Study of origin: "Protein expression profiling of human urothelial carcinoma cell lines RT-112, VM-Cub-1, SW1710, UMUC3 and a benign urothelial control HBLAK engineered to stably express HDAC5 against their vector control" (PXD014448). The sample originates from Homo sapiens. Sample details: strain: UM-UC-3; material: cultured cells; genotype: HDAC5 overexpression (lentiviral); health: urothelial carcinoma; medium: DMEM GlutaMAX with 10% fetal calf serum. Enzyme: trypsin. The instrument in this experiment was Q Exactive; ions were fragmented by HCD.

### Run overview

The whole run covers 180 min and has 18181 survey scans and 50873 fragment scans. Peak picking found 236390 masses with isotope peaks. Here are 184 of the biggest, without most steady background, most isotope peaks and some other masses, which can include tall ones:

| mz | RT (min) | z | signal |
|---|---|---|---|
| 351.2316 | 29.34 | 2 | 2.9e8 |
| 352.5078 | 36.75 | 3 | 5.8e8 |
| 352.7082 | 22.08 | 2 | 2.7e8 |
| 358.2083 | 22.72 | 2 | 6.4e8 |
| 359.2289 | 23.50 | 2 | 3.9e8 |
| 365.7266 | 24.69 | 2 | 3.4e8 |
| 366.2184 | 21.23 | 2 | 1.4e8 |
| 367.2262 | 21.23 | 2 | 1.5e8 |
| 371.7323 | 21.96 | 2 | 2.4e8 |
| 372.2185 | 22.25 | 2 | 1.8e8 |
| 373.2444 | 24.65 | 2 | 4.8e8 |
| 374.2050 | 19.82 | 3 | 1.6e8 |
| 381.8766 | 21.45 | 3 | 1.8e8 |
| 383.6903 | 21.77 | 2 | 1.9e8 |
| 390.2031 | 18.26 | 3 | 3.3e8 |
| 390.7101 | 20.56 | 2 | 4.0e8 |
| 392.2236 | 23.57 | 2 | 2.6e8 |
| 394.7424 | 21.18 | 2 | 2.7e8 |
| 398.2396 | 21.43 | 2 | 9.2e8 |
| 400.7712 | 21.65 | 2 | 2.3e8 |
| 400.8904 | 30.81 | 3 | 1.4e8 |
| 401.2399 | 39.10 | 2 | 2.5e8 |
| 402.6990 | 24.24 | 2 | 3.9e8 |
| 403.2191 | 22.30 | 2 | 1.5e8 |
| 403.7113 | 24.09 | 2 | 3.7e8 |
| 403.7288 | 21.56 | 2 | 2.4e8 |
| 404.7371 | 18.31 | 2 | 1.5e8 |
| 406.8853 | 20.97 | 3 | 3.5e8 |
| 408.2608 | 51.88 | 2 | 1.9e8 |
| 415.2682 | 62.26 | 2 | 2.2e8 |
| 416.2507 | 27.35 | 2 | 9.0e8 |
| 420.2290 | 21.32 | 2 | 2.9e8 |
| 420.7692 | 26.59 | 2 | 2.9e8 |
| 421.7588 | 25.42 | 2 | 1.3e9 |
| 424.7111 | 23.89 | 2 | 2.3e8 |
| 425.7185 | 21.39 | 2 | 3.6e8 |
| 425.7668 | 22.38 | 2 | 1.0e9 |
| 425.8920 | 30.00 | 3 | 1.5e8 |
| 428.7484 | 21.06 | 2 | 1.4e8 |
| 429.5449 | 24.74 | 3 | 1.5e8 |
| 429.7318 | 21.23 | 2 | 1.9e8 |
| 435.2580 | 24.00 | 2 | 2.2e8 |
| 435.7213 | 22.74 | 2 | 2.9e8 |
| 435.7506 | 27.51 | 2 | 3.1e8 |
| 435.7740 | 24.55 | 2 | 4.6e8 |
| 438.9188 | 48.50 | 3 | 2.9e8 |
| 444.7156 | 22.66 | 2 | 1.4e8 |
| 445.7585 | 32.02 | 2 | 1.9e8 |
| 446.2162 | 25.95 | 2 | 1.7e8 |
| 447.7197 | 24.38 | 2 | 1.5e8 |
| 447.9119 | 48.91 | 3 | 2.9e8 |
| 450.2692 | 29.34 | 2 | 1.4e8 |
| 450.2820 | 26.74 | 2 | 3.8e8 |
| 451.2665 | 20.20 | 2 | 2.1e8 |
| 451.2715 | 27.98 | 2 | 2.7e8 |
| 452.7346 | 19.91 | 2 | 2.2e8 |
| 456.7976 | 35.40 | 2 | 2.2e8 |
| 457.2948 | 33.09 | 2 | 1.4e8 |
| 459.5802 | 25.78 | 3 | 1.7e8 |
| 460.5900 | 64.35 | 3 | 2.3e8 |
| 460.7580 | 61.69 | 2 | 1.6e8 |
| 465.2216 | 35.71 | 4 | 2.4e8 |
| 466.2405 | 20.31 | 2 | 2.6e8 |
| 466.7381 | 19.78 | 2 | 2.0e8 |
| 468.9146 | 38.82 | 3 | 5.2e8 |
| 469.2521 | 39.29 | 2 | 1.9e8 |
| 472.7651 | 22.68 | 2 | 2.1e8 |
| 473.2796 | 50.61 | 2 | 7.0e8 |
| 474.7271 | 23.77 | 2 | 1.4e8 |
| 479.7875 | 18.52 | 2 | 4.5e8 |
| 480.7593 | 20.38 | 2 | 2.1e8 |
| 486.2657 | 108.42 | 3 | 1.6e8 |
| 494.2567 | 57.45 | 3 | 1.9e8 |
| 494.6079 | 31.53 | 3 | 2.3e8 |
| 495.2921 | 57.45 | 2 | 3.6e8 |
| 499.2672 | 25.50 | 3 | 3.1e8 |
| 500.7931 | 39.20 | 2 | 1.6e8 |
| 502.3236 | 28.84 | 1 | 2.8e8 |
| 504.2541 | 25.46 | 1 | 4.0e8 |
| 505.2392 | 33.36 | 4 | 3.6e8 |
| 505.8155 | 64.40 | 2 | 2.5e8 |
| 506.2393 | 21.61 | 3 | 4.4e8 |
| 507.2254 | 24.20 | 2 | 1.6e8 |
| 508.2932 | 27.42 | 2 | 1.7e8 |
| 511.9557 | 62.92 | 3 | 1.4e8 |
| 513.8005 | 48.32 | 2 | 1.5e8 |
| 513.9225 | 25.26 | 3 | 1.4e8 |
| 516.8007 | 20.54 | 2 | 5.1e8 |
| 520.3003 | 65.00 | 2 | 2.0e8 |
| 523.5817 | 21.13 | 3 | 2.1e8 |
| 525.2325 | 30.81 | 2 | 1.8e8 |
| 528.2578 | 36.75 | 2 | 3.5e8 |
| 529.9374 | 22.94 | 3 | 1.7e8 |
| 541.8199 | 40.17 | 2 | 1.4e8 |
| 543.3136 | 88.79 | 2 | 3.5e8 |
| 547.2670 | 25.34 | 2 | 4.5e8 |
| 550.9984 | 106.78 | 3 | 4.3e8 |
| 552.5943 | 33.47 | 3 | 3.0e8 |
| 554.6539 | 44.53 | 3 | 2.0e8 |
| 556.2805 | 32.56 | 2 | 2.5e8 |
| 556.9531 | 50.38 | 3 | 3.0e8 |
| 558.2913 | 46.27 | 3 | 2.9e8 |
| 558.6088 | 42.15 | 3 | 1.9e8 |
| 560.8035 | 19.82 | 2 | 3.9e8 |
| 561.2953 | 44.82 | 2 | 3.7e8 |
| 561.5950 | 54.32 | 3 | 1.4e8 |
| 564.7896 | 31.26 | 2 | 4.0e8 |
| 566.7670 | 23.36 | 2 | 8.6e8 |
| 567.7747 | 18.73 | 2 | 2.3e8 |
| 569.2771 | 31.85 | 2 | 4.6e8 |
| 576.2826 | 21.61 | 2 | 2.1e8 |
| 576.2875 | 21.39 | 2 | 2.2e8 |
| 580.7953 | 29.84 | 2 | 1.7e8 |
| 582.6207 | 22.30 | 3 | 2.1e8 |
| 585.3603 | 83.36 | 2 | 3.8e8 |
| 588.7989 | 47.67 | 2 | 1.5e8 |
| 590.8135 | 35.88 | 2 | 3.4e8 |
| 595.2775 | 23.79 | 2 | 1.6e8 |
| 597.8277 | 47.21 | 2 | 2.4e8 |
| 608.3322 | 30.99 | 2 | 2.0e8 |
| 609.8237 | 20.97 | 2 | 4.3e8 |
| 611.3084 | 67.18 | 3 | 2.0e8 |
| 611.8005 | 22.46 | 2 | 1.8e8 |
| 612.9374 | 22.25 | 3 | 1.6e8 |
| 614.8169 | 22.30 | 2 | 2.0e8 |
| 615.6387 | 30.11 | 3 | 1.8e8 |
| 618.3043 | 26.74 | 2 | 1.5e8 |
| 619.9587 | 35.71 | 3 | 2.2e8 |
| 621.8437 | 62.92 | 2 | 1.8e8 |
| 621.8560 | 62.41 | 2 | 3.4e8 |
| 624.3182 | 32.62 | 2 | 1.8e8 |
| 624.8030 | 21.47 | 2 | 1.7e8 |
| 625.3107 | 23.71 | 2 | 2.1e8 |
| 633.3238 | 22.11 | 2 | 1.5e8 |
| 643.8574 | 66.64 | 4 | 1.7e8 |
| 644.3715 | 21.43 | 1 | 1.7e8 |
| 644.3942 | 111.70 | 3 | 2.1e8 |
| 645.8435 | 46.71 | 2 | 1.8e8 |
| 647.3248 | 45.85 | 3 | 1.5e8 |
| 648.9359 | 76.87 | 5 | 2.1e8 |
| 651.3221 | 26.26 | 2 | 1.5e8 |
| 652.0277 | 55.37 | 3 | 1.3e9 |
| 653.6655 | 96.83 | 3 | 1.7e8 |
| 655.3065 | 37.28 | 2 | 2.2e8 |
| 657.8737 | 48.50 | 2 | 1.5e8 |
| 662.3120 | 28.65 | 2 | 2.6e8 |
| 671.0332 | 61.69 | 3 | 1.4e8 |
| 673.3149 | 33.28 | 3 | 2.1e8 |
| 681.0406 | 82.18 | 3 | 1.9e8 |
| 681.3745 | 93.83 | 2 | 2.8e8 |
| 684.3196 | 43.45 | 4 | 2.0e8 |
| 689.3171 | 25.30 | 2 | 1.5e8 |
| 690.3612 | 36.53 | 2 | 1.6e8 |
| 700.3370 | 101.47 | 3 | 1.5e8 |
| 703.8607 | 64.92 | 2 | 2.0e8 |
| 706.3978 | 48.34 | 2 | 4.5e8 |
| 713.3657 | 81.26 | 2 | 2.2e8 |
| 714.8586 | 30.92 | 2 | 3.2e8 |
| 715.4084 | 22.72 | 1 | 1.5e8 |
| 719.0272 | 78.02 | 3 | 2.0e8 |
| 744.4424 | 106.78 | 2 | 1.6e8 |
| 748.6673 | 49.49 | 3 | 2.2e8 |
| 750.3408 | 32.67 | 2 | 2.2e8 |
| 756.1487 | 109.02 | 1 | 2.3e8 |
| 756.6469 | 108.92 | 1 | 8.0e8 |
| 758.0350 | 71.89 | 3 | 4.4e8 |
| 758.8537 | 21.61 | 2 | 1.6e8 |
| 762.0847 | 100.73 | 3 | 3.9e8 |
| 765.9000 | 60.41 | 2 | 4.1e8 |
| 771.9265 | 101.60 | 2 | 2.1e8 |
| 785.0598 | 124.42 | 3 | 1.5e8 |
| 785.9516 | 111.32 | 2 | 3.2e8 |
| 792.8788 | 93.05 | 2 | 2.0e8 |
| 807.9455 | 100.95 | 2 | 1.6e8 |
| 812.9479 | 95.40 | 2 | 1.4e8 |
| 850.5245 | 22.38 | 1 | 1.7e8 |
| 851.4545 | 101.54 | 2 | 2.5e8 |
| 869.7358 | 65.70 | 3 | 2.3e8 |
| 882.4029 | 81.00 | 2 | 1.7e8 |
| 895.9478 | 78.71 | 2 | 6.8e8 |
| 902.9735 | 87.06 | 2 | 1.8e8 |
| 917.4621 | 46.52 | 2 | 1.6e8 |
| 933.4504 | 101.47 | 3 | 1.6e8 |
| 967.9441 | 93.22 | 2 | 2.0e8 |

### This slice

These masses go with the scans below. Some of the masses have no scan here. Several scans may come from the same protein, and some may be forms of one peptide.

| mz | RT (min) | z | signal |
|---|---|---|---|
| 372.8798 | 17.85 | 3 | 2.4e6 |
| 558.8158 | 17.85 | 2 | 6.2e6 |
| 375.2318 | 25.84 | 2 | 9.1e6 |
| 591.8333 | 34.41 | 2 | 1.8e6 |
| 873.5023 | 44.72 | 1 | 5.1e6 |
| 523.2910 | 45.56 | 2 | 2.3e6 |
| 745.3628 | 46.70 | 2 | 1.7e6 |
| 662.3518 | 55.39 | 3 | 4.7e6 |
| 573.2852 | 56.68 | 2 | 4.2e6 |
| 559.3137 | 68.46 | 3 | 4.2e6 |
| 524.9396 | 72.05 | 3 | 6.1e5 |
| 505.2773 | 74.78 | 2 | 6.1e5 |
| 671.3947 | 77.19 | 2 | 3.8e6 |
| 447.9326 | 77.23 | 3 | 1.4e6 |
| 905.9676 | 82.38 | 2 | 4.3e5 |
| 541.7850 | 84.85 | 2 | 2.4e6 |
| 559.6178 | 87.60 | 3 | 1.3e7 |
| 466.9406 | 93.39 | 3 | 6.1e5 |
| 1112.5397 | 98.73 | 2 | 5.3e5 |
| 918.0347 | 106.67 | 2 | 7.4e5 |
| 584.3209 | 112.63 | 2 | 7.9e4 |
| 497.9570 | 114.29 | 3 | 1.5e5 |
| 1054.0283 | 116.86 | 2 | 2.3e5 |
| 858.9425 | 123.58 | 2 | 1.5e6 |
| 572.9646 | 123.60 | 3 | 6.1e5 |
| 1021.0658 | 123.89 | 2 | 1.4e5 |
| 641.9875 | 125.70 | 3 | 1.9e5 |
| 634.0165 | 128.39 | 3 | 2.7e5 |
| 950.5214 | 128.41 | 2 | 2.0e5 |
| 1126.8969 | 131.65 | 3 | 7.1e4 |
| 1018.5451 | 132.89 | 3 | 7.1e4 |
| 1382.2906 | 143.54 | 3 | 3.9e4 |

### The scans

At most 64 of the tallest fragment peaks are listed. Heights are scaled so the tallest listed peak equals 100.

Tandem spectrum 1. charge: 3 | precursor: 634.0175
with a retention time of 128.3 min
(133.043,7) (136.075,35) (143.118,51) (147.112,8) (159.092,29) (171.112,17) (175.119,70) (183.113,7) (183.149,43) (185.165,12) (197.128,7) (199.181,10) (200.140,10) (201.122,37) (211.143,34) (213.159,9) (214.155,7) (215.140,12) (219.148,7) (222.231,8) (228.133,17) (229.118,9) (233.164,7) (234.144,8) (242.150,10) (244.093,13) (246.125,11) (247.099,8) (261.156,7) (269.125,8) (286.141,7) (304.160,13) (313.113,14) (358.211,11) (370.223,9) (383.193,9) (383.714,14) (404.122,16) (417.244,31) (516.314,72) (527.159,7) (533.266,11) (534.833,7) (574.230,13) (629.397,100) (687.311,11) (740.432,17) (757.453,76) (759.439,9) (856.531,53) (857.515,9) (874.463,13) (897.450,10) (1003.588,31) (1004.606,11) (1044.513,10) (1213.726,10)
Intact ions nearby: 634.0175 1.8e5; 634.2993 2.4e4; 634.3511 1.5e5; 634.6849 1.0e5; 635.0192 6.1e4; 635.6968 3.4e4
Best match: GIDQC[+57.0215]IPLFVQLVLER - 0.99
From: Importin-8 (IPO8, O15397)
Assigned peaks: 133.043 is C(cam) immonium | 143.118 is a2 | 171.112 is b2 | 175.119 is y1 | 183.149 is int. IP-CO | 185.165 is int. LV-CO | 200.140 is int. VQ-CO | 201.122 is int. ID-CO | 211.143 is int. IP | 213.159 is int. LV | 214.155 is int. QL-CO | 228.133 is int. VQ | 229.118 is int. ID | 242.150 is int. QL | 244.093 is int. DQ | 286.141 is b3 | 304.160 is y2 | 358.211 is int. PLF | 370.223 is y6-H2O 2+ | 404.122 is int. DQC[+57.0215] | 417.244 is y3 | 516.314 is y4 | 574.230 is b5 | 629.397 is y5 | 687.311 is b6 | 740.432 is y6-NH3 | 757.453 is y6 | 856.531 is y7 | 897.450 is b8 | 1003.588 is y8 | 1044.513 is b9 | 1213.726 is y10

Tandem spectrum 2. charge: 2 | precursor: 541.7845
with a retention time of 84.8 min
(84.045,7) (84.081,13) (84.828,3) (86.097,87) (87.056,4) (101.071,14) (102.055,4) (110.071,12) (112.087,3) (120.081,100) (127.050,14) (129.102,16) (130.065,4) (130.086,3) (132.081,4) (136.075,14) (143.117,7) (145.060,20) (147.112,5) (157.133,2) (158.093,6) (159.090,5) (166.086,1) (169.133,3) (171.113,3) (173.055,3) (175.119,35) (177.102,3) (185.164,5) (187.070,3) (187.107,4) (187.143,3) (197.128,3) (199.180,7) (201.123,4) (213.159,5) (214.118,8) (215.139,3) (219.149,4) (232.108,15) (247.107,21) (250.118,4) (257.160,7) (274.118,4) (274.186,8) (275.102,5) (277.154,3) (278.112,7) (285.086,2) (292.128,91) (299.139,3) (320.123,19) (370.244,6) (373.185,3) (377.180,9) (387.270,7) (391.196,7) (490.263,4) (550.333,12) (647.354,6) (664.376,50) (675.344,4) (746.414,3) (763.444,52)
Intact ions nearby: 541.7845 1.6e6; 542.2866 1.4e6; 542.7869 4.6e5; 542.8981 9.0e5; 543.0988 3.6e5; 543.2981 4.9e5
Best match: [+57.0215]-DFVNYLVR - 0.85
From: ATP-dependent RNA helicase A (DHX9, Q08211)
Assigned peaks: 86.097 is L/I immonium | 87.056 is N immonium | 112.087 is R-NH3 immonium | 120.081 is F immonium | 136.075 is Y immonium | 145.060 is a1 | 158.093 is y1-NH3 | 173.055 is b1 | 175.119 is y1 | 185.164 is int. LV-CO | 213.159 is int. LV | 214.118 is int. VN | 250.118 is int. NY-CO | 257.160 is y2-NH3 | 274.186 is y2 | 277.154 is int. YL | 278.112 is int. NY | 292.128 is a2 | 320.123 is b2 | 370.244 is y3-NH3 | 377.180 is int. VNY | 387.270 is y3 | 391.196 is a3 | 490.263 is int. VNYL | 550.333 is y4 | 647.354 is y5-NH3 | 664.376 is y5 | 746.414 is y6-NH3 | 763.444 is y6

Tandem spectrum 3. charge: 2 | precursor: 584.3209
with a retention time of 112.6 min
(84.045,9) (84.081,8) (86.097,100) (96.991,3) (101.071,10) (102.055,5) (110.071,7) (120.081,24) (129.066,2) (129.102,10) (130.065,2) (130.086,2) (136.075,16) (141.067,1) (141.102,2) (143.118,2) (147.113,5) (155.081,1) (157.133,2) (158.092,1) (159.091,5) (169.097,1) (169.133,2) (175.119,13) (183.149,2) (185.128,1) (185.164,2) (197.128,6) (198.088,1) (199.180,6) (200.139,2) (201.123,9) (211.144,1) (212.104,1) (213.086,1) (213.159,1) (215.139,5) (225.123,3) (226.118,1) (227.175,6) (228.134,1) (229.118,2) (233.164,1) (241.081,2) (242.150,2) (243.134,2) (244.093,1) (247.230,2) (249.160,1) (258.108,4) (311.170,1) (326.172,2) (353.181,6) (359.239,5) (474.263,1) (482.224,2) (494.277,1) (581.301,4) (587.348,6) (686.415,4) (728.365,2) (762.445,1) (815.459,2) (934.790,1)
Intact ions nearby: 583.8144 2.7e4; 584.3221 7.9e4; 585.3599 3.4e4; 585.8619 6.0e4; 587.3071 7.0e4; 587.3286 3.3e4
Best match: [-17.0265]-QLQEVLDIAR - 0.99
From: Inositol hexakisphosphate and diphosphoinositol-pentakisphosphate kinase 2 (PPIP5K2, O43314)
Assigned peaks: 84.045 is a1 | 86.097 is L/I immonium | 101.071 is Q immonium | 102.055 is E immonium | 157.133 is int. IA-CO | 158.092 is y1-NH3 | 175.119 is y1 | 185.128 is int. IA | 185.164 is int. VL-CO | 197.128 is a2 | 201.123 is int. EV-CO | 213.159 is int. VL | 225.123 is b2 | 229.118 is int. EV | 242.150 is int. LQ | 258.108 is int. QE | 353.181 is b3 | 359.239 is y3 | 474.263 is y4 | 482.224 is b4 | 587.348 is y5 | 686.415 is y6 | 815.459 is y7

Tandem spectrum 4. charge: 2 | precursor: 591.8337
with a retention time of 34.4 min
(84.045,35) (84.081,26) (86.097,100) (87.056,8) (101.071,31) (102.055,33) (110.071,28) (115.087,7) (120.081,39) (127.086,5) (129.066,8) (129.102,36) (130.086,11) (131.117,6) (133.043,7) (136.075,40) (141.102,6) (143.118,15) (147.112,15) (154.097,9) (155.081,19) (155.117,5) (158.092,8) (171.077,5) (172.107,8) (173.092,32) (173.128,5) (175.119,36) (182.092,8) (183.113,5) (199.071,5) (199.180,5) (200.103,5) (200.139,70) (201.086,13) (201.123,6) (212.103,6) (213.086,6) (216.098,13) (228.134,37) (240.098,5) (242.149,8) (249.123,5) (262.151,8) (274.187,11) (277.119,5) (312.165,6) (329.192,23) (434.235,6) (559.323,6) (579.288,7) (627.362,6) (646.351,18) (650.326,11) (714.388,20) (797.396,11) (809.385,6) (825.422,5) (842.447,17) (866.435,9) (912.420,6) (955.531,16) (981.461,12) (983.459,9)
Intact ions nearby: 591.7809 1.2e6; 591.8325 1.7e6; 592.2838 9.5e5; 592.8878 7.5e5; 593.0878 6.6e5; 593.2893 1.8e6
Best match: QVILGNTAGGPR - 0.45
From: Calpain-13 (CAPN13, Q6MZZ7), if the peptide is right
Assigned peaks: 84.045 is Q-NH3 immonium | 86.097 is L/I immonium | 87.056 is N immonium | 101.071 is a1 | 158.092 is y1-NH3 | 175.119 is y1 | 200.139 is a2 | 212.103 is int. GGP | 228.134 is b2 | 312.165 is y3-NH3 | 329.192 is y3 | 825.422 is y9-NH3 | 842.447 is y9 | 955.531 is y10

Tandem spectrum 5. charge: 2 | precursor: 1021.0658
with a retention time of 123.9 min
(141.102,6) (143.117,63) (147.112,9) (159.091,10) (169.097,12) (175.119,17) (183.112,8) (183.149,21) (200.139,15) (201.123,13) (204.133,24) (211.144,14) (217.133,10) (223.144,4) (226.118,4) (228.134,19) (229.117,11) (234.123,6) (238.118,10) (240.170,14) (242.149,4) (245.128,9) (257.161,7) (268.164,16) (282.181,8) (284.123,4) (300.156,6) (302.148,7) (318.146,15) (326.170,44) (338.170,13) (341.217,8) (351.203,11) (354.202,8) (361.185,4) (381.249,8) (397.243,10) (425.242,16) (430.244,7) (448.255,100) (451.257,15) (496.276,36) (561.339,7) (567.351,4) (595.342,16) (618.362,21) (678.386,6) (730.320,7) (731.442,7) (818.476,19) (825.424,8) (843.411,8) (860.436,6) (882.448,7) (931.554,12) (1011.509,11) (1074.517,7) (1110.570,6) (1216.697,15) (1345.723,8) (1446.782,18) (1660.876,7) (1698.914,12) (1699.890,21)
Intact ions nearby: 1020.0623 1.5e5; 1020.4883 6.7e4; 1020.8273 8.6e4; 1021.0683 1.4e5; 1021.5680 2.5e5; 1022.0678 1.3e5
Best match: [+57.0215]-LPIDVTEGEVISLGLPFGK - 0.70
From: Polypyrimidine tract-binding protein 1 (PTBP1, P26599), if the peptide is right
Assigned peaks: 143.117 is a1 | 147.112 is y1 | 183.112 is int. VT-H2O | 183.149 is int. PI-CO | 201.123 is int. VT | 204.133 is y2 | 211.144 is int. PI | 217.133 is int. PF-CO | 229.117 is int. ID | 240.170 is a2 | 245.128 is int. PF | 268.164 is b2 | 302.148 is int. PFG | 326.170 is int. PID | 351.203 is y3 | 381.249 is b3 | 425.242 is int. PIDV | 430.244 is y4-H2O | 448.255 is y4 | 496.276 is b4 | 561.339 is y5 | 567.351 is a5 | 595.342 is b5 | 618.362 is y6 | 678.386 is b6-H2O | 731.442 is y7 | 818.476 is y8 | 825.424 is b7 | 882.448 is b8 | 931.554 is y9 | 1011.509 is b9 | 1110.570 is b10 | 1216.697 is y12 | 1345.723 is y13 | 1446.782 is y14 | 1660.876 is y16

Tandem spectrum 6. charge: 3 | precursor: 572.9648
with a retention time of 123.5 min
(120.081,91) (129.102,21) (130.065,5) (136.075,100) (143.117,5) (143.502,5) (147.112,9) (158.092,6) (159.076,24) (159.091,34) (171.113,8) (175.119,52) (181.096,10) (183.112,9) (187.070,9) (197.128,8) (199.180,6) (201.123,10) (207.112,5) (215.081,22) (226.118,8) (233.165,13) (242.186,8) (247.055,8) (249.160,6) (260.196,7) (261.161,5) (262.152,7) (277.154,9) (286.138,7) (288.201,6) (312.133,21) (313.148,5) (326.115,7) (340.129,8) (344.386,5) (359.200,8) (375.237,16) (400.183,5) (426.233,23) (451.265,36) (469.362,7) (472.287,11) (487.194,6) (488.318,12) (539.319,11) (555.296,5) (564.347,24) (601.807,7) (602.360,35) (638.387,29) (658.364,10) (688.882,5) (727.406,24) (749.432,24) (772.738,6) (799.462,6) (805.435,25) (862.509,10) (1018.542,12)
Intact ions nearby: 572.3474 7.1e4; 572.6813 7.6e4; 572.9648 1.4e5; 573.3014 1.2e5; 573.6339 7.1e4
Best match: DAVNWLGYAYLYIR - 0.99
From: U5 small nuclear ribonucleoprotein 200 kDa helicase (SNRNP200, O75643)
Assigned peaks: 136.075 is Y immonium | 158.092 is y1-NH3 | 159.076 is a2 | 159.091 is W immonium | 175.119 is y1 | 187.070 is b2 | 286.138 is b3 | 288.201 is y2 | 400.183 is b4 | 451.265 is y3 | 564.347 is y4 | 727.406 is y5 | 1018.542 is y8

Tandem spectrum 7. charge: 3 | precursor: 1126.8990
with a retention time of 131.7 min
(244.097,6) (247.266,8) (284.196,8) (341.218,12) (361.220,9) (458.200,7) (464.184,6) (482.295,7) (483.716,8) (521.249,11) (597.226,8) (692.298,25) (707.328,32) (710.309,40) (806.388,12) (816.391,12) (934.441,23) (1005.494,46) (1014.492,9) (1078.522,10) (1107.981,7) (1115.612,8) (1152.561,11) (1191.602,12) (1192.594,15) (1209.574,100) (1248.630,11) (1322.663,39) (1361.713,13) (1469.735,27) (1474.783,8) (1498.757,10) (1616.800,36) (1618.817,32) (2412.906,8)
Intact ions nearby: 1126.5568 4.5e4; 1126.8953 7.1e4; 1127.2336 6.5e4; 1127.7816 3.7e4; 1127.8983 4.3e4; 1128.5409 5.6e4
Best match: N[+0.9840]GAEHSLPTLGLTNNQLFFLGFAQVWC[+57.0215]SVR at M+1 - 0.90
From: Endothelin-converting enzyme 1 (ECE1, P42892)
Assigned peaks: 284.196 is int. LGL | 361.220 is y3 | 458.200 is int. TNNQ | 482.295 is int. PTLGL | 521.249 is y4 | 597.226 is b6 | 692.298 is b7-H2O | 707.328 is y5 | 710.309 is b7 | 806.388 is y6 | 816.391 is b16-NH3 2+ | 1005.494 is y8 | 1078.522 is b11 | 1152.561 is y9 | 1191.602 is b12 | 1209.574 is y10 | 1322.663 is y11 | 1469.735 is y12 | 1616.800 is y13

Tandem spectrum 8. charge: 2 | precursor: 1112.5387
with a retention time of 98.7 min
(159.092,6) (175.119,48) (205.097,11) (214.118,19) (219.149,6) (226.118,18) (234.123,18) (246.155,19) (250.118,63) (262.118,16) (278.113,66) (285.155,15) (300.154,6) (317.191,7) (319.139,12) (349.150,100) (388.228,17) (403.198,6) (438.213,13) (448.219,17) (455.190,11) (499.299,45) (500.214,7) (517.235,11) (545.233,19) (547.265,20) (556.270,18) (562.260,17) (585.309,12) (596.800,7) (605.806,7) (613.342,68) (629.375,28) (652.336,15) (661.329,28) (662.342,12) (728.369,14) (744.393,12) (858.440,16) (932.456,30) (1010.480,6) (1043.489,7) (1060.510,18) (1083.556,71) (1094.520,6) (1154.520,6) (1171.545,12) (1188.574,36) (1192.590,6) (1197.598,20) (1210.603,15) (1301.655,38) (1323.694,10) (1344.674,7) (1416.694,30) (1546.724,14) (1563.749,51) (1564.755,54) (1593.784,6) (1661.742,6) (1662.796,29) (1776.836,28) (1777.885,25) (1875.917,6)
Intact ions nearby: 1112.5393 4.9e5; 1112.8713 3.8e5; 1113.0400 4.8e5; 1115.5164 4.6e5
Best match: [+57.0215]-GYAVNVFDIQQGFDNPQVR - 0.70
From: Sterol-4-alpha-carboxylate 3-dehydrogenase, decarboxylating (NSDHL, Q15738), if the peptide is right
Assigned peaks: 175.119 is y1 | 205.097 is int. GF | 214.118 is int. VN | 226.118 is int. PQ | 250.118 is a2 | 278.113 is b2 | 285.155 is int. AVN | 349.150 is b3 | 448.219 is b4 | 455.190 is int. DNPQ | 499.299 is y4 | 545.233 is b5-NH3 | 562.260 is b5 | 613.342 is y5 | 661.329 is b6 | 728.369 is y6 | 932.456 is y8 | 1043.489 is y9-NH3 | 1060.510 is y9 | 1171.545 is y10-NH3 | 1188.574 is y10 | 1301.655 is y11 | 1416.694 is y12 | 1546.724 is y13-NH3 | 1563.749 is y13 | 1564.755 is y13 isotope | 1875.917 is y16

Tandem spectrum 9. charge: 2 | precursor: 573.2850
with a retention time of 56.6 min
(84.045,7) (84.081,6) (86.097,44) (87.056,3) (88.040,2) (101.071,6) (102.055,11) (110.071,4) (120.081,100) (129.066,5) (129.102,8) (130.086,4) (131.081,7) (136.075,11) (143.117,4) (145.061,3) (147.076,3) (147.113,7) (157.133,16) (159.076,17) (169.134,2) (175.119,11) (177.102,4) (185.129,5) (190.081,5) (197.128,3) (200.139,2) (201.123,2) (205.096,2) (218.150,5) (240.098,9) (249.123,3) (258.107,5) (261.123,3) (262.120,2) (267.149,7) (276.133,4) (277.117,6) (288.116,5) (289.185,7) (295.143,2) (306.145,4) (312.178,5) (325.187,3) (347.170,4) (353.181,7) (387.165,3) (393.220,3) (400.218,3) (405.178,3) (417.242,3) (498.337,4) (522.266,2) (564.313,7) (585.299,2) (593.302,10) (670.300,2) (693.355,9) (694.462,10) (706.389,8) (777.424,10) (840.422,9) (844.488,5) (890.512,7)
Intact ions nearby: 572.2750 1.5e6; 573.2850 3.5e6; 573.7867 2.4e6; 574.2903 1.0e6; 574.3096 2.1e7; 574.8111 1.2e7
Best match: TGFFEFQAAK - 0.99
From: Leucine--tRNA ligase, cytoplasmic (LARS1, Q9P2J5)
Assigned peaks: 84.045 is E-H2O immonium | 84.081 is K-NH3 immonium | 101.071 is Q immonium | 102.055 is E immonium | 120.081 is F immonium | 129.102 is y1-H2O | 130.086 is y1-NH3 | 131.081 is a2 | 147.113 is y1 | 159.076 is b2 | 200.139 is y2-H2O | 201.123 is y2-NH3 | 218.150 is y2 | 289.185 is y3 | 306.145 is b3 | 347.170 is int. FQA | 387.165 is int. EFQ-H2O | 400.218 is y4-NH3 | 405.178 is int. EFQ | 417.242 is y4 | 564.313 is y5 | 693.355 is y6 | 840.422 is y7

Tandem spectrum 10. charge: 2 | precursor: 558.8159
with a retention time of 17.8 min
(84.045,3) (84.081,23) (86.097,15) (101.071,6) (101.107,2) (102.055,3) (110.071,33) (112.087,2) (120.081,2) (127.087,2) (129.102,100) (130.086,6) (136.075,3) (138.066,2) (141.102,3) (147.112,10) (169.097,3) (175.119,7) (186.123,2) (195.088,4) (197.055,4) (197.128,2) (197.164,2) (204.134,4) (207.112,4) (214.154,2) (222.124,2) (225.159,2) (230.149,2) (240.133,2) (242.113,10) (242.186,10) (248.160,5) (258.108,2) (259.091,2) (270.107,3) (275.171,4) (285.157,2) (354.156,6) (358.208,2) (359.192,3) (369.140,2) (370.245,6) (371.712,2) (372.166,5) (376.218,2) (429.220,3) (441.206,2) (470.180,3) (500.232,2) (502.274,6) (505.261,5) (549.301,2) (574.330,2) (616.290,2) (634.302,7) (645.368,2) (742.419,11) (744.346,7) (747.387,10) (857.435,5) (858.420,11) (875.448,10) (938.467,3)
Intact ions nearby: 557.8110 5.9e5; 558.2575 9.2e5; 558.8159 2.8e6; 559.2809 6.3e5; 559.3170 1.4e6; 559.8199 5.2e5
Best match: LKQIEEQTK - 0.99
From: Moesin (MSN, P26038)
Assigned peaks: 84.045 is E-H2O immonium | 84.081 is K-NH3 immonium | 86.097 is L/I immonium | 101.071 is Q immonium | 101.107 is K immonium | 102.055 is E immonium | 129.102 is y1-H2O | 130.086 is y1-NH3 | 147.112 is y1 | 225.159 is b2-NH3 | 230.149 is y2-H2O | 242.186 is b2 | 248.160 is y2 | 358.208 is y3-H2O | 359.192 is y3-NH3 | 370.245 is b3 | 376.218 is y3 | 429.220 is y7-H2O 2+ | 500.232 is int. QIEE | 502.274 is y8 2+ | 505.261 is y4 | 616.290 is y5-H2O | 634.302 is y5 | 747.387 is y6 | 857.435 is y7-H2O | 858.420 is y7-NH3 | 875.448 is y7

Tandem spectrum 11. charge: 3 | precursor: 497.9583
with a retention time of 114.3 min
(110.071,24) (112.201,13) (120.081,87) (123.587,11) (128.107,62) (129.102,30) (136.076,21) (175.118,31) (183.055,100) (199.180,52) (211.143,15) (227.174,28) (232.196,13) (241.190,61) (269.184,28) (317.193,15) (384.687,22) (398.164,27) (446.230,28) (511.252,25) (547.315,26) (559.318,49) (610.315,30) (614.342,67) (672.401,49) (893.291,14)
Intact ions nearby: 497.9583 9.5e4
Best match: [+57.0215]-DPQLVPILIEAAR - 0.65
From: Sterol-4-alpha-carboxylate 3-dehydrogenase, decarboxylating (NSDHL, Q15738), if the peptide is right
Assigned peaks: 175.118 is y1 | 317.193 is y3 | 398.164 is b3 | 446.230 is y4 | 511.252 is b4 | 559.318 is y5 | 610.315 is b5 | 672.401 is y6

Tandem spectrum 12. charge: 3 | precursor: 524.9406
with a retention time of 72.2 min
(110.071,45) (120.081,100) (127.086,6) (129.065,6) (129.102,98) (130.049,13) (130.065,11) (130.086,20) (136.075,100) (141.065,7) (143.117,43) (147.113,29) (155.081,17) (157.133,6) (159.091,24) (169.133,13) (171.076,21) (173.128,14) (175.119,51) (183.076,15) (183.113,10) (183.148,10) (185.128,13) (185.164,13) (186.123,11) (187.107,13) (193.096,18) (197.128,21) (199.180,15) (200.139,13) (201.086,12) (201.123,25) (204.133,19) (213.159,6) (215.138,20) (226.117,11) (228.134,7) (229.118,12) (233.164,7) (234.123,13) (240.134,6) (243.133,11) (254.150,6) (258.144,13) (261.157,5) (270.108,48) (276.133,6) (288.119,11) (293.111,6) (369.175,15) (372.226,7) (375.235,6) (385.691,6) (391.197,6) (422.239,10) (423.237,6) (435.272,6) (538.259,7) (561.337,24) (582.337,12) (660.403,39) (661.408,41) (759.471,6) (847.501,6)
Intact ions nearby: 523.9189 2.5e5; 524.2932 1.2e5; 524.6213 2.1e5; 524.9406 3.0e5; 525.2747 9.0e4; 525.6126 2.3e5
Best match: not identified

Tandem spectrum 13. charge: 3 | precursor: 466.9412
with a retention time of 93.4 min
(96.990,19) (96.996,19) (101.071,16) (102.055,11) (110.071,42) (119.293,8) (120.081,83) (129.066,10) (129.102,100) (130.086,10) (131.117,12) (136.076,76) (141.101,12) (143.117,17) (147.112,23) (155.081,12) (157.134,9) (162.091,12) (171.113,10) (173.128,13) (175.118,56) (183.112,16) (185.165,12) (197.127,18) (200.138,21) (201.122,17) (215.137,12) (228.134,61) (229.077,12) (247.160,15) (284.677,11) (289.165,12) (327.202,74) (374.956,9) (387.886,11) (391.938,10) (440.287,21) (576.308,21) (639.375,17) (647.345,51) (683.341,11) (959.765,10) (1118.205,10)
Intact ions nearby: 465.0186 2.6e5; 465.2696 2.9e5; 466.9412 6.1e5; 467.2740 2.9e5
Best match: [+57.0215]-VAVLQALASTVNR - 0.70
From: Small ribosomal subunit protein mS39 (PTCD3, Q96EY7), if the peptide is right
Assigned peaks: 101.071 is Q immonium | 129.102 is a1 | 143.117 is int. AV-CO | 171.113 is int. AV | 173.128 is int. TV-CO | 175.118 is y1 | 183.112 is int. TV-H2O | 200.138 is a2 | 201.122 is int. TV | 228.134 is b2 | 327.202 is b3 | 440.287 is b4 | 576.308 is y5 | 639.375 is b6 | 647.345 is y6

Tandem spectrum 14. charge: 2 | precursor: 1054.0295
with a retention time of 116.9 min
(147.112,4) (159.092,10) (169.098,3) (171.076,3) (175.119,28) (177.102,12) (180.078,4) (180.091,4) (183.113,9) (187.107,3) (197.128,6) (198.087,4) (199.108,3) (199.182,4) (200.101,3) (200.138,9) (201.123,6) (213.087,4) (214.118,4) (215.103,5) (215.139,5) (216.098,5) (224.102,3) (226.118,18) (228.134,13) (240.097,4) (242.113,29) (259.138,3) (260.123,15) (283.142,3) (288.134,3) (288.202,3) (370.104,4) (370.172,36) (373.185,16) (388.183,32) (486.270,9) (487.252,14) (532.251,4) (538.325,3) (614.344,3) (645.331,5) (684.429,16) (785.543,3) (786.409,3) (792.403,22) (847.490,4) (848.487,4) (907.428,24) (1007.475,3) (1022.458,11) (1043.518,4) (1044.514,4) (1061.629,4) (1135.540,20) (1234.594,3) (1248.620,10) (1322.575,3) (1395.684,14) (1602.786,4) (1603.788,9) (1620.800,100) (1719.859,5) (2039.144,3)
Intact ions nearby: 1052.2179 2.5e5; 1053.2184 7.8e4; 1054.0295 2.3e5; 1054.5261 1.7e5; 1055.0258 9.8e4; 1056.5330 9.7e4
Best match: [+57.0215]-TTQVPQFILDDFIQNDR - 0.75
From: ATP-dependent RNA helicase A (DHX9, Q08211), if the peptide is right
Assigned peaks: 175.119 is y1 | 197.128 is int. VP | 200.138 is int. QV-CO | 226.118 is int. PQ | 228.134 is int. QV | 242.113 is b2-H2O | 260.123 is b2 | 370.172 is b3-H2O | 373.185 is int. PQF | 388.183 is b3 | 486.270 is int. PQFI | 487.252 is b4 | 532.251 is y4 | 645.331 is y5 | 792.403 is y6 | 907.428 is y7 | 1022.458 is y8 | 1135.540 is y9 | 1248.620 is y10 | 1395.684 is y11 | 1602.786 is y13-H2O | 1603.788 is y13-NH3 | 1620.800 is y13 | 1719.859 is y14

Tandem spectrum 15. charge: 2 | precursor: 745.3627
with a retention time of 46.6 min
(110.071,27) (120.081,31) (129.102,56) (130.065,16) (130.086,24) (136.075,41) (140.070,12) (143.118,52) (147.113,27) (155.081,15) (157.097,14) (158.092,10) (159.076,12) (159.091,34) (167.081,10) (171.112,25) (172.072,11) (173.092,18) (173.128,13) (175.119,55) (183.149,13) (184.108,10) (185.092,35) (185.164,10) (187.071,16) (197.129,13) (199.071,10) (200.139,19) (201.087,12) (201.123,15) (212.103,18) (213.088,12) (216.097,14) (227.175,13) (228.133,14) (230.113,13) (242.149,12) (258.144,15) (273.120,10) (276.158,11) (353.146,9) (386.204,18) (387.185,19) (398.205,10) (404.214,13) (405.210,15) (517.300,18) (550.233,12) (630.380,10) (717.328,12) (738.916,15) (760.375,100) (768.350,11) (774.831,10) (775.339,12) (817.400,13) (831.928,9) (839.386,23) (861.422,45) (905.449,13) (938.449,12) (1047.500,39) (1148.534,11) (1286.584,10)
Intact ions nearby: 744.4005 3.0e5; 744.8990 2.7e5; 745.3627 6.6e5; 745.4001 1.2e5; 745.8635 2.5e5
Best match: GLGNTWTPIC[+57.0215]NTR - 0.99
From: WD repeat and HMG-box DNA-binding protein 1 (WDHD1, O75717)
Assigned peaks: 143.118 is a2 | 158.092 is y1-NH3 | 159.091 is W immonium | 171.112 is b2 | 175.119 is y1 | 200.139 is a3 | 228.133 is b3 | 273.120 is int. GNT | 386.204 is int. LGNT | 550.233 is y4 | 760.375 is y6 | 861.422 is y7 | 1047.500 is y8

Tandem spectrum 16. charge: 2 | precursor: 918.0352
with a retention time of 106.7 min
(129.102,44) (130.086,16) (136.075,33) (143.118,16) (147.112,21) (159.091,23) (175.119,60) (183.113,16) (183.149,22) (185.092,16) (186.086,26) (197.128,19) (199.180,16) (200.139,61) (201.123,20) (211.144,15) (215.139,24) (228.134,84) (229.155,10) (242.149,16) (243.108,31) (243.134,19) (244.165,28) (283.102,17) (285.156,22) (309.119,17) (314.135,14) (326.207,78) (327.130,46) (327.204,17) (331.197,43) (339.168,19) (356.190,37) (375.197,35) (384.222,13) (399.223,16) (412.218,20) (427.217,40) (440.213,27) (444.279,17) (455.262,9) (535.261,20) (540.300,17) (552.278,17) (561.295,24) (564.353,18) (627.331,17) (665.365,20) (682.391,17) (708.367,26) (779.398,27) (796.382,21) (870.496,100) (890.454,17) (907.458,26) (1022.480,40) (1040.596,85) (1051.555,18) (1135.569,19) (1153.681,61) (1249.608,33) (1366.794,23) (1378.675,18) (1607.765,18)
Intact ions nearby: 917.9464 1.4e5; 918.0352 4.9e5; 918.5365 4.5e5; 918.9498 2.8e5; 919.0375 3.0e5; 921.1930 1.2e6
Best match: INAGLNVIGIPSEIISPK - 0.99
From: Pyruvate dehydrogenase phosphatase regulatory subunit, mitochondrial (PDPR, Q8NCN5)
Assigned peaks: 129.102 is y1-H2O | 130.086 is y1-NH3 | 147.112 is y1 | 200.139 is a2 | 228.134 is b2 | 242.149 is int. AGL | 243.108 is int. NAG | 244.165 is y2 | 285.156 is int. GLN | 314.135 is int. PSE | 327.204 is int. LNV | 331.197 is y3 | 339.168 is b4-NH3 | 356.190 is b4 | 384.222 is int. GLNV | 427.217 is int. IPSE | 444.279 is y4 | 540.300 is int. PSEII | 627.331 is int. PSEIIS | 665.365 is b7-NH3 | 682.391 is b7 | 870.496 is y8 | 1040.596 is y10 | 1153.681 is y11 | 1366.794 is y13

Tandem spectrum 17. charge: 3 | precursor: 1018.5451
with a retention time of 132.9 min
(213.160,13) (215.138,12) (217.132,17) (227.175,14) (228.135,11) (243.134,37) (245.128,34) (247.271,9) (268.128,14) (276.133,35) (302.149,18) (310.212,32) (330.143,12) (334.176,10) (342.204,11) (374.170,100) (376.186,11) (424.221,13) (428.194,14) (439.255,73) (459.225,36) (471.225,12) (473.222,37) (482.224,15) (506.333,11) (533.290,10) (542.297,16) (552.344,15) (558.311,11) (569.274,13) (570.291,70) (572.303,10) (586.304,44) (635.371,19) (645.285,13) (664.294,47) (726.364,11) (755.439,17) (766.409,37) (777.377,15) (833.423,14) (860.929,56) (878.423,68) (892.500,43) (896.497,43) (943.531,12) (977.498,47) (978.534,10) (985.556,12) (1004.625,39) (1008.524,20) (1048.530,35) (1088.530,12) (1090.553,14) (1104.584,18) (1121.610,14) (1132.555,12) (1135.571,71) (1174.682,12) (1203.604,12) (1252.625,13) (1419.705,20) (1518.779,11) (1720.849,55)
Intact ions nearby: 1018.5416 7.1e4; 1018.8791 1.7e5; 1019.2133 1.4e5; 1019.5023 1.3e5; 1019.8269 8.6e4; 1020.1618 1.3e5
Best match: VLPFEPVPVIEIPGFGNLSAVTIC[+57.0215]DELK - 0.90
From: Leucine--tRNA ligase, cytoplasmic (LARS1, Q9P2J5)
Assigned peaks: 213.160 is b2 | 302.149 is int. PGF | 310.212 is b3 | 374.170 is int. PFE | 439.255 is int. PVIE | 471.225 is int. PFEP | 506.333 is int. PVPVI | 570.291 is int. PFEPV | 635.371 is int. PVPVIE | 664.294 is y5 | 777.377 is y6 | 860.929 is y16 2+ | 878.423 is y7 | 977.498 is y8 | 1048.530 is y9 | 1135.571 is y10 | 1419.705 is y13 | 1720.849 is y16

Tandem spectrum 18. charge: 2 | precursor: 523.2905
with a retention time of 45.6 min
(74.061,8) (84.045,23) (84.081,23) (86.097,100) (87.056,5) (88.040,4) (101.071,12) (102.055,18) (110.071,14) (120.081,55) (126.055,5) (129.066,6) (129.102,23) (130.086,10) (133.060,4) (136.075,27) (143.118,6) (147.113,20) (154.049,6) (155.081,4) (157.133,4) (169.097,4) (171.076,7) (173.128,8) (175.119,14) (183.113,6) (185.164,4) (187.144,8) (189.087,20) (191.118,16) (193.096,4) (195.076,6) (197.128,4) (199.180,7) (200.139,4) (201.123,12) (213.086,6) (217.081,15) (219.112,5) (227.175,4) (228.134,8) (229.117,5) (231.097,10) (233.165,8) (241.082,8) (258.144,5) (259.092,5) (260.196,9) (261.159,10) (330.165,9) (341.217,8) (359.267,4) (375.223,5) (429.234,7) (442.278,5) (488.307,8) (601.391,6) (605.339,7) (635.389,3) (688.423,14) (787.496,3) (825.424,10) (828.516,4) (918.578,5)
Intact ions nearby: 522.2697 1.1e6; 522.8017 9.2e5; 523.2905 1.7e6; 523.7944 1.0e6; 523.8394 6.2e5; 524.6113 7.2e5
Best match: EEVSIEVLK - 0.99
From: Nuclear pore complex protein Nup107 (NUP107, P57740)
Assigned peaks: 84.045 is E-H2O immonium | 84.081 is K-NH3 immonium | 86.097 is L/I immonium | 102.055 is a1 | 129.102 is y1-H2O | 130.086 is y1-NH3 | 147.113 is y1 | 231.097 is a2 | 241.082 is b2-H2O | 259.092 is b2 | 260.196 is y2 | 330.165 is a3 | 359.267 is y3 | 429.234 is int. EVSI | 488.307 is y4 | 601.391 is y5 | 688.423 is y6 | 787.496 is y7

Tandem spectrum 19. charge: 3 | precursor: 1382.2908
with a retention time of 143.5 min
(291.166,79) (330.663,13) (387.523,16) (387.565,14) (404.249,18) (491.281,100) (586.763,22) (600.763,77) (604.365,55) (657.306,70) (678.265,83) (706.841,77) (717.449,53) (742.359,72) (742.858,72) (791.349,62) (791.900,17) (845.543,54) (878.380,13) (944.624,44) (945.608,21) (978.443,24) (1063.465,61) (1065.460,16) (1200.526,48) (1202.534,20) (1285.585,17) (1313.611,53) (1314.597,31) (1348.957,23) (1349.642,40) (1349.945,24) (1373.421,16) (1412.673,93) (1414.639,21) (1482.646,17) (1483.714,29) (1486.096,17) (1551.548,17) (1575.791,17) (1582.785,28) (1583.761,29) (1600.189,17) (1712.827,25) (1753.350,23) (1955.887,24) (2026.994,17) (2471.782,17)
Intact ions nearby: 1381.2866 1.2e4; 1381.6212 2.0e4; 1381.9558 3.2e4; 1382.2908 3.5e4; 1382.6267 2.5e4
Best match: PATRKPMRYGHTEGHTEVC[+57.0215]FDDSGSFIVTC[+57.0215]GSDGDVR at M+3 - 0.60
From: WD repeat and HMG-box DNA-binding protein 1 (WDHD1, O75717), if the peptide is right
Assigned peaks: 706.841 is y13 2+ | 791.900 is b14 2+ | 1065.460 is y10 | 1412.673 is y13 | 1482.646 is b26 2+ | 1582.785 is b14

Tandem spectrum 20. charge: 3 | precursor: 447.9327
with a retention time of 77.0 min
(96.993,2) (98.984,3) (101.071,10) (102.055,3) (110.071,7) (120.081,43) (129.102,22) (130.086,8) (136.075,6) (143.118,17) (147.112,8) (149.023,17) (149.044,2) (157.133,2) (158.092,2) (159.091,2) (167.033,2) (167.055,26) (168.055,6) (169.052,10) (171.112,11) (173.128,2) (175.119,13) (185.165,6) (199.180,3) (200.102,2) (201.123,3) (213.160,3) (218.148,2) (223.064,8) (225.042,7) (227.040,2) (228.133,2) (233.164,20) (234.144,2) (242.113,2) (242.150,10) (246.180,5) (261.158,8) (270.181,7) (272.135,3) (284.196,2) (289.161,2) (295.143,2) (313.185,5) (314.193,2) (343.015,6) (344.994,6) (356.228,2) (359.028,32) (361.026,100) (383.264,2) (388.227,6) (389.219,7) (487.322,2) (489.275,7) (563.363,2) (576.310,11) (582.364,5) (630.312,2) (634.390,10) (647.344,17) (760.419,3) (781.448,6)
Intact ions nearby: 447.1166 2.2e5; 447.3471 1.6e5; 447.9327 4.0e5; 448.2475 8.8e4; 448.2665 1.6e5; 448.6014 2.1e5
Best match: VAVLQALASTVNR - 0.99
From: Small ribosomal subunit protein mS39 (PTCD3, Q96EY7)
Assigned peaks: 101.071 is Q immonium | 143.118 is a2 | 158.092 is y1-NH3 | 171.112 is b2 | 175.119 is y1 | 270.181 is b3 | 272.135 is y2-NH3 | 289.161 is y2 | 383.264 is b4 | 388.227 is y3 | 489.275 is y4 | 576.310 is y5 | 582.364 is b6 | 630.312 is y6-NH3 | 647.344 is y6 | 760.419 is y7

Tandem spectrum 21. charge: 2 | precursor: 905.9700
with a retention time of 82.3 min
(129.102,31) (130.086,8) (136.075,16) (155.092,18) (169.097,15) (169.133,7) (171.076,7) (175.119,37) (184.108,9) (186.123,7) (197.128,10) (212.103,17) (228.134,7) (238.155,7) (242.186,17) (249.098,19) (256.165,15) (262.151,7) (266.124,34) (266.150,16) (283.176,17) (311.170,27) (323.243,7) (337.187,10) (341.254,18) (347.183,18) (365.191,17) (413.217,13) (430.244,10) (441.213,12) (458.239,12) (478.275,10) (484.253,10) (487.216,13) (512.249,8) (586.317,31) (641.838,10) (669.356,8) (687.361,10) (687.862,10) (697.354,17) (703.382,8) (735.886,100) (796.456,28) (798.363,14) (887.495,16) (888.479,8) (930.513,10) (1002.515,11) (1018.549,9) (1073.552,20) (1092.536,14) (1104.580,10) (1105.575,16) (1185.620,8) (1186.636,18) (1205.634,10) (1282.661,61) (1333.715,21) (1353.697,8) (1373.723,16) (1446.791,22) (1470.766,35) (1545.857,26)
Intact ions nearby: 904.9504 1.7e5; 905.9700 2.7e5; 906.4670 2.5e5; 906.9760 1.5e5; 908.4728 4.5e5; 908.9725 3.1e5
Best match: [+57.0215]-GPVFAPPYEPLPENVK - 0.30
From: DNA topoisomerase 1 (TOP1, P11387), if the peptide is right
Assigned peaks: 129.102 is y1-H2O | 130.086 is y1-NH3 | 136.075 is Y immonium | 184.108 is a2 | 212.103 is b2 | 266.150 is int. APP | 283.176 is a3 | 311.170 is b3 | 413.217 is int. FAPP | 430.244 is a4 | 458.239 is b4 | 487.216 is int. PPYE | 586.317 is y5 | 641.838 is y11 2+ | 697.354 is int. PPYEPL | 796.456 is y7 | 1185.620 is y10 | 1282.661 is y11 | 1353.697 is y12

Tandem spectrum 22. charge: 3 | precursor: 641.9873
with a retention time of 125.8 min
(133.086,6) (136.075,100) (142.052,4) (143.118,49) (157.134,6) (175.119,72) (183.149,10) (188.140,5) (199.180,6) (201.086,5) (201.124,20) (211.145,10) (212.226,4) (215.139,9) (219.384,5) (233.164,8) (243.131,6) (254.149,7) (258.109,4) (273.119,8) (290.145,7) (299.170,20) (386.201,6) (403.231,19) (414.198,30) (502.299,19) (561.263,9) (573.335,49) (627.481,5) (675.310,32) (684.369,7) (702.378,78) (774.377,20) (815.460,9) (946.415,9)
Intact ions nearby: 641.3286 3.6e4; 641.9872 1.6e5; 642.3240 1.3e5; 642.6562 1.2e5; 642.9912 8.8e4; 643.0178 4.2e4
Best match: [+57.0215]-LQDFNVGDYIEAVLDR - 0.75
From: Glycogen phosphorylase, brain form (PYGB, P11216), if the peptide is right
Assigned peaks: 136.075 is Y immonium | 143.118 is a1 | 175.119 is y1 | 201.086 is int. EA | 273.119 is y2-NH3 | 290.145 is y2 | 299.170 is b2 | 386.201 is a3 | 403.231 is y3 | 414.198 is b3 | 502.299 is y4 | 561.263 is b4 | 573.335 is y5 | 675.310 is b5 | 684.369 is y6-H2O | 702.378 is y6 | 774.377 is b6 | 815.460 is y7 | 946.415 is b8

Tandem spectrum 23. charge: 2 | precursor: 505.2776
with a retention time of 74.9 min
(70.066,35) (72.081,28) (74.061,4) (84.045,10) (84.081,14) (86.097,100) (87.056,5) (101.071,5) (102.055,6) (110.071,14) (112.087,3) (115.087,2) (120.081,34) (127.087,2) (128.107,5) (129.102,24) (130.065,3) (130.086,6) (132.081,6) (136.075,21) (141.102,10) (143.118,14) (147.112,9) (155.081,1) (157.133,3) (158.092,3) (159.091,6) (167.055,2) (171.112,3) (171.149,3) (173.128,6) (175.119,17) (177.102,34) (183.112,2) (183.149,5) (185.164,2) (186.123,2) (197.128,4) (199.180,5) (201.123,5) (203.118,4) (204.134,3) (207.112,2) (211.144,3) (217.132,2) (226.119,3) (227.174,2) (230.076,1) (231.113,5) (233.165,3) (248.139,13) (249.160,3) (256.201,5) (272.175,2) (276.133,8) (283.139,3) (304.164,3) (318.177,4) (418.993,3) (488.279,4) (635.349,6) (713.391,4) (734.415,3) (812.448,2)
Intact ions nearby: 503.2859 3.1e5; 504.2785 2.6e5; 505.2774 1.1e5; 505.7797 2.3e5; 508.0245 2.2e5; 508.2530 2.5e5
Best match: M[+15.9949]KFVIGNGK - 0.99
From: Sterol-4-alpha-carboxylate 3-dehydrogenase, decarboxylating (NSDHL, Q15738)
Assigned peaks: 72.081 is V immonium | 84.081 is K-NH3 immonium | 86.097 is L/I immonium | 87.056 is N immonium | 120.081 is F immonium | 129.102 is y1-H2O | 130.086 is y1-NH3 | 147.112 is y1 | 186.123 is y2-H2O | 204.134 is y2 | 248.139 is a2 | 276.133 is b2 | 318.177 is y3 | 488.279 is y5 | 635.349 is b5 | 734.415 is y7

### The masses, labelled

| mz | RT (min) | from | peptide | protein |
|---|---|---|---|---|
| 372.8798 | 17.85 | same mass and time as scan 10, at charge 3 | LKQIEEQTK | MSN |
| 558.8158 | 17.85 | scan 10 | LKQIEEQTK | MSN |
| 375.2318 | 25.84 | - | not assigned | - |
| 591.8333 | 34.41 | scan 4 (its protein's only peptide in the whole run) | QVILGNTAGGPR (only a guess) | CAPN13, if the peptide is right (rests on one peptide) |
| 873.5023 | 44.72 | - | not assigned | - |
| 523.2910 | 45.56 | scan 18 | EEVSIEVLK | NUP107 |
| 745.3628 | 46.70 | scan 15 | GLGNTWTPIC[+57.0215]NTR | WDHD1 |
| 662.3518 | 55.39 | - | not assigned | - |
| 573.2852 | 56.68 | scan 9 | TGFFEFQAAK | LARS1 |
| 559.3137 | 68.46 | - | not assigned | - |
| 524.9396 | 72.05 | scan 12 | not assigned | - |
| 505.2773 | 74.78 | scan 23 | M[+15.9949]KFVIGNGK | NSDHL |
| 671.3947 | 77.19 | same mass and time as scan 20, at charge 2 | VAVLQALASTVNR | PTCD3 |
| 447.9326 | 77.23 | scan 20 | VAVLQALASTVNR | PTCD3 |
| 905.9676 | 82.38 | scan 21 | [+57.0215]-GPVFAPPYEPLPENVK (only a guess) | TOP1, if the peptide is right |
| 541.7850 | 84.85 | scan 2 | [+57.0215]-DFVNYLVR | DHX9 |
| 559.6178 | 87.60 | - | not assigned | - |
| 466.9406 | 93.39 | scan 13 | [+57.0215]-VAVLQALASTVNR (uncertain) | PTCD3, if the peptide is right |
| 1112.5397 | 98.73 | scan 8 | [+57.0215]-GYAVNVFDIQQGFDNPQVR (uncertain) | NSDHL, if the peptide is right |
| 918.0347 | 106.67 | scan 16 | INAGLNVIGIPSEIISPK | PDPR |
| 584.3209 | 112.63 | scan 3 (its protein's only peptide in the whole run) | [-17.0265]-QLQEVLDIAR | PPIP5K2 (rests on one peptide) |
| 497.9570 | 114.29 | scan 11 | [+57.0215]-DPQLVPILIEAAR (uncertain) | NSDHL, if the peptide is right |
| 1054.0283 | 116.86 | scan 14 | [+57.0215]-TTQVPQFILDDFIQNDR (uncertain) | DHX9, if the peptide is right |
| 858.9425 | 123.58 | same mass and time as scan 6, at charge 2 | DAVNWLGYAYLYIR | SNRNP200 |
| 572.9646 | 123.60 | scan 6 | DAVNWLGYAYLYIR | SNRNP200 |
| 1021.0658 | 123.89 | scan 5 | [+57.0215]-LPIDVTEGEVISLGLPFGK (uncertain) | PTBP1, if the peptide is right |
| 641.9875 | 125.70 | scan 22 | [+57.0215]-LQDFNVGDYIEAVLDR (uncertain) | PYGB, if the peptide is right |
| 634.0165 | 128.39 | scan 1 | GIDQC[+57.0215]IPLFVQLVLER | IPO8 |
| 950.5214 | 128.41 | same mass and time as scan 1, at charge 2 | GIDQC[+57.0215]IPLFVQLVLER | IPO8 |
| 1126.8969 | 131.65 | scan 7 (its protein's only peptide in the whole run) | N[+0.9840]GAEHSLPTLGLTNNQLFFLGFAQVWC[+57.0215]SVR at M+1 | ECE1 (rests on one peptide) |
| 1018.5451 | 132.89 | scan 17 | VLPFEPVPVIEIPGFGNLSAVTIC[+57.0215]DELK | LARS1 |
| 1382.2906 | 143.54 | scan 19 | PATRKPMRYGHTEGHTEVC[+57.0215]FDDSGSFIVTC[+57.0215]GSDGDVR at M+3 (uncertain) | WDHD1, if the peptide is right |

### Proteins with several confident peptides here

- Scans 9 and 17: 2 peptides of Leucine--tRNA ligase, cytoplasmic (LARS1, Q9P2J5). These scans cover residues 423-450 and 823-832 of its 1176 residues.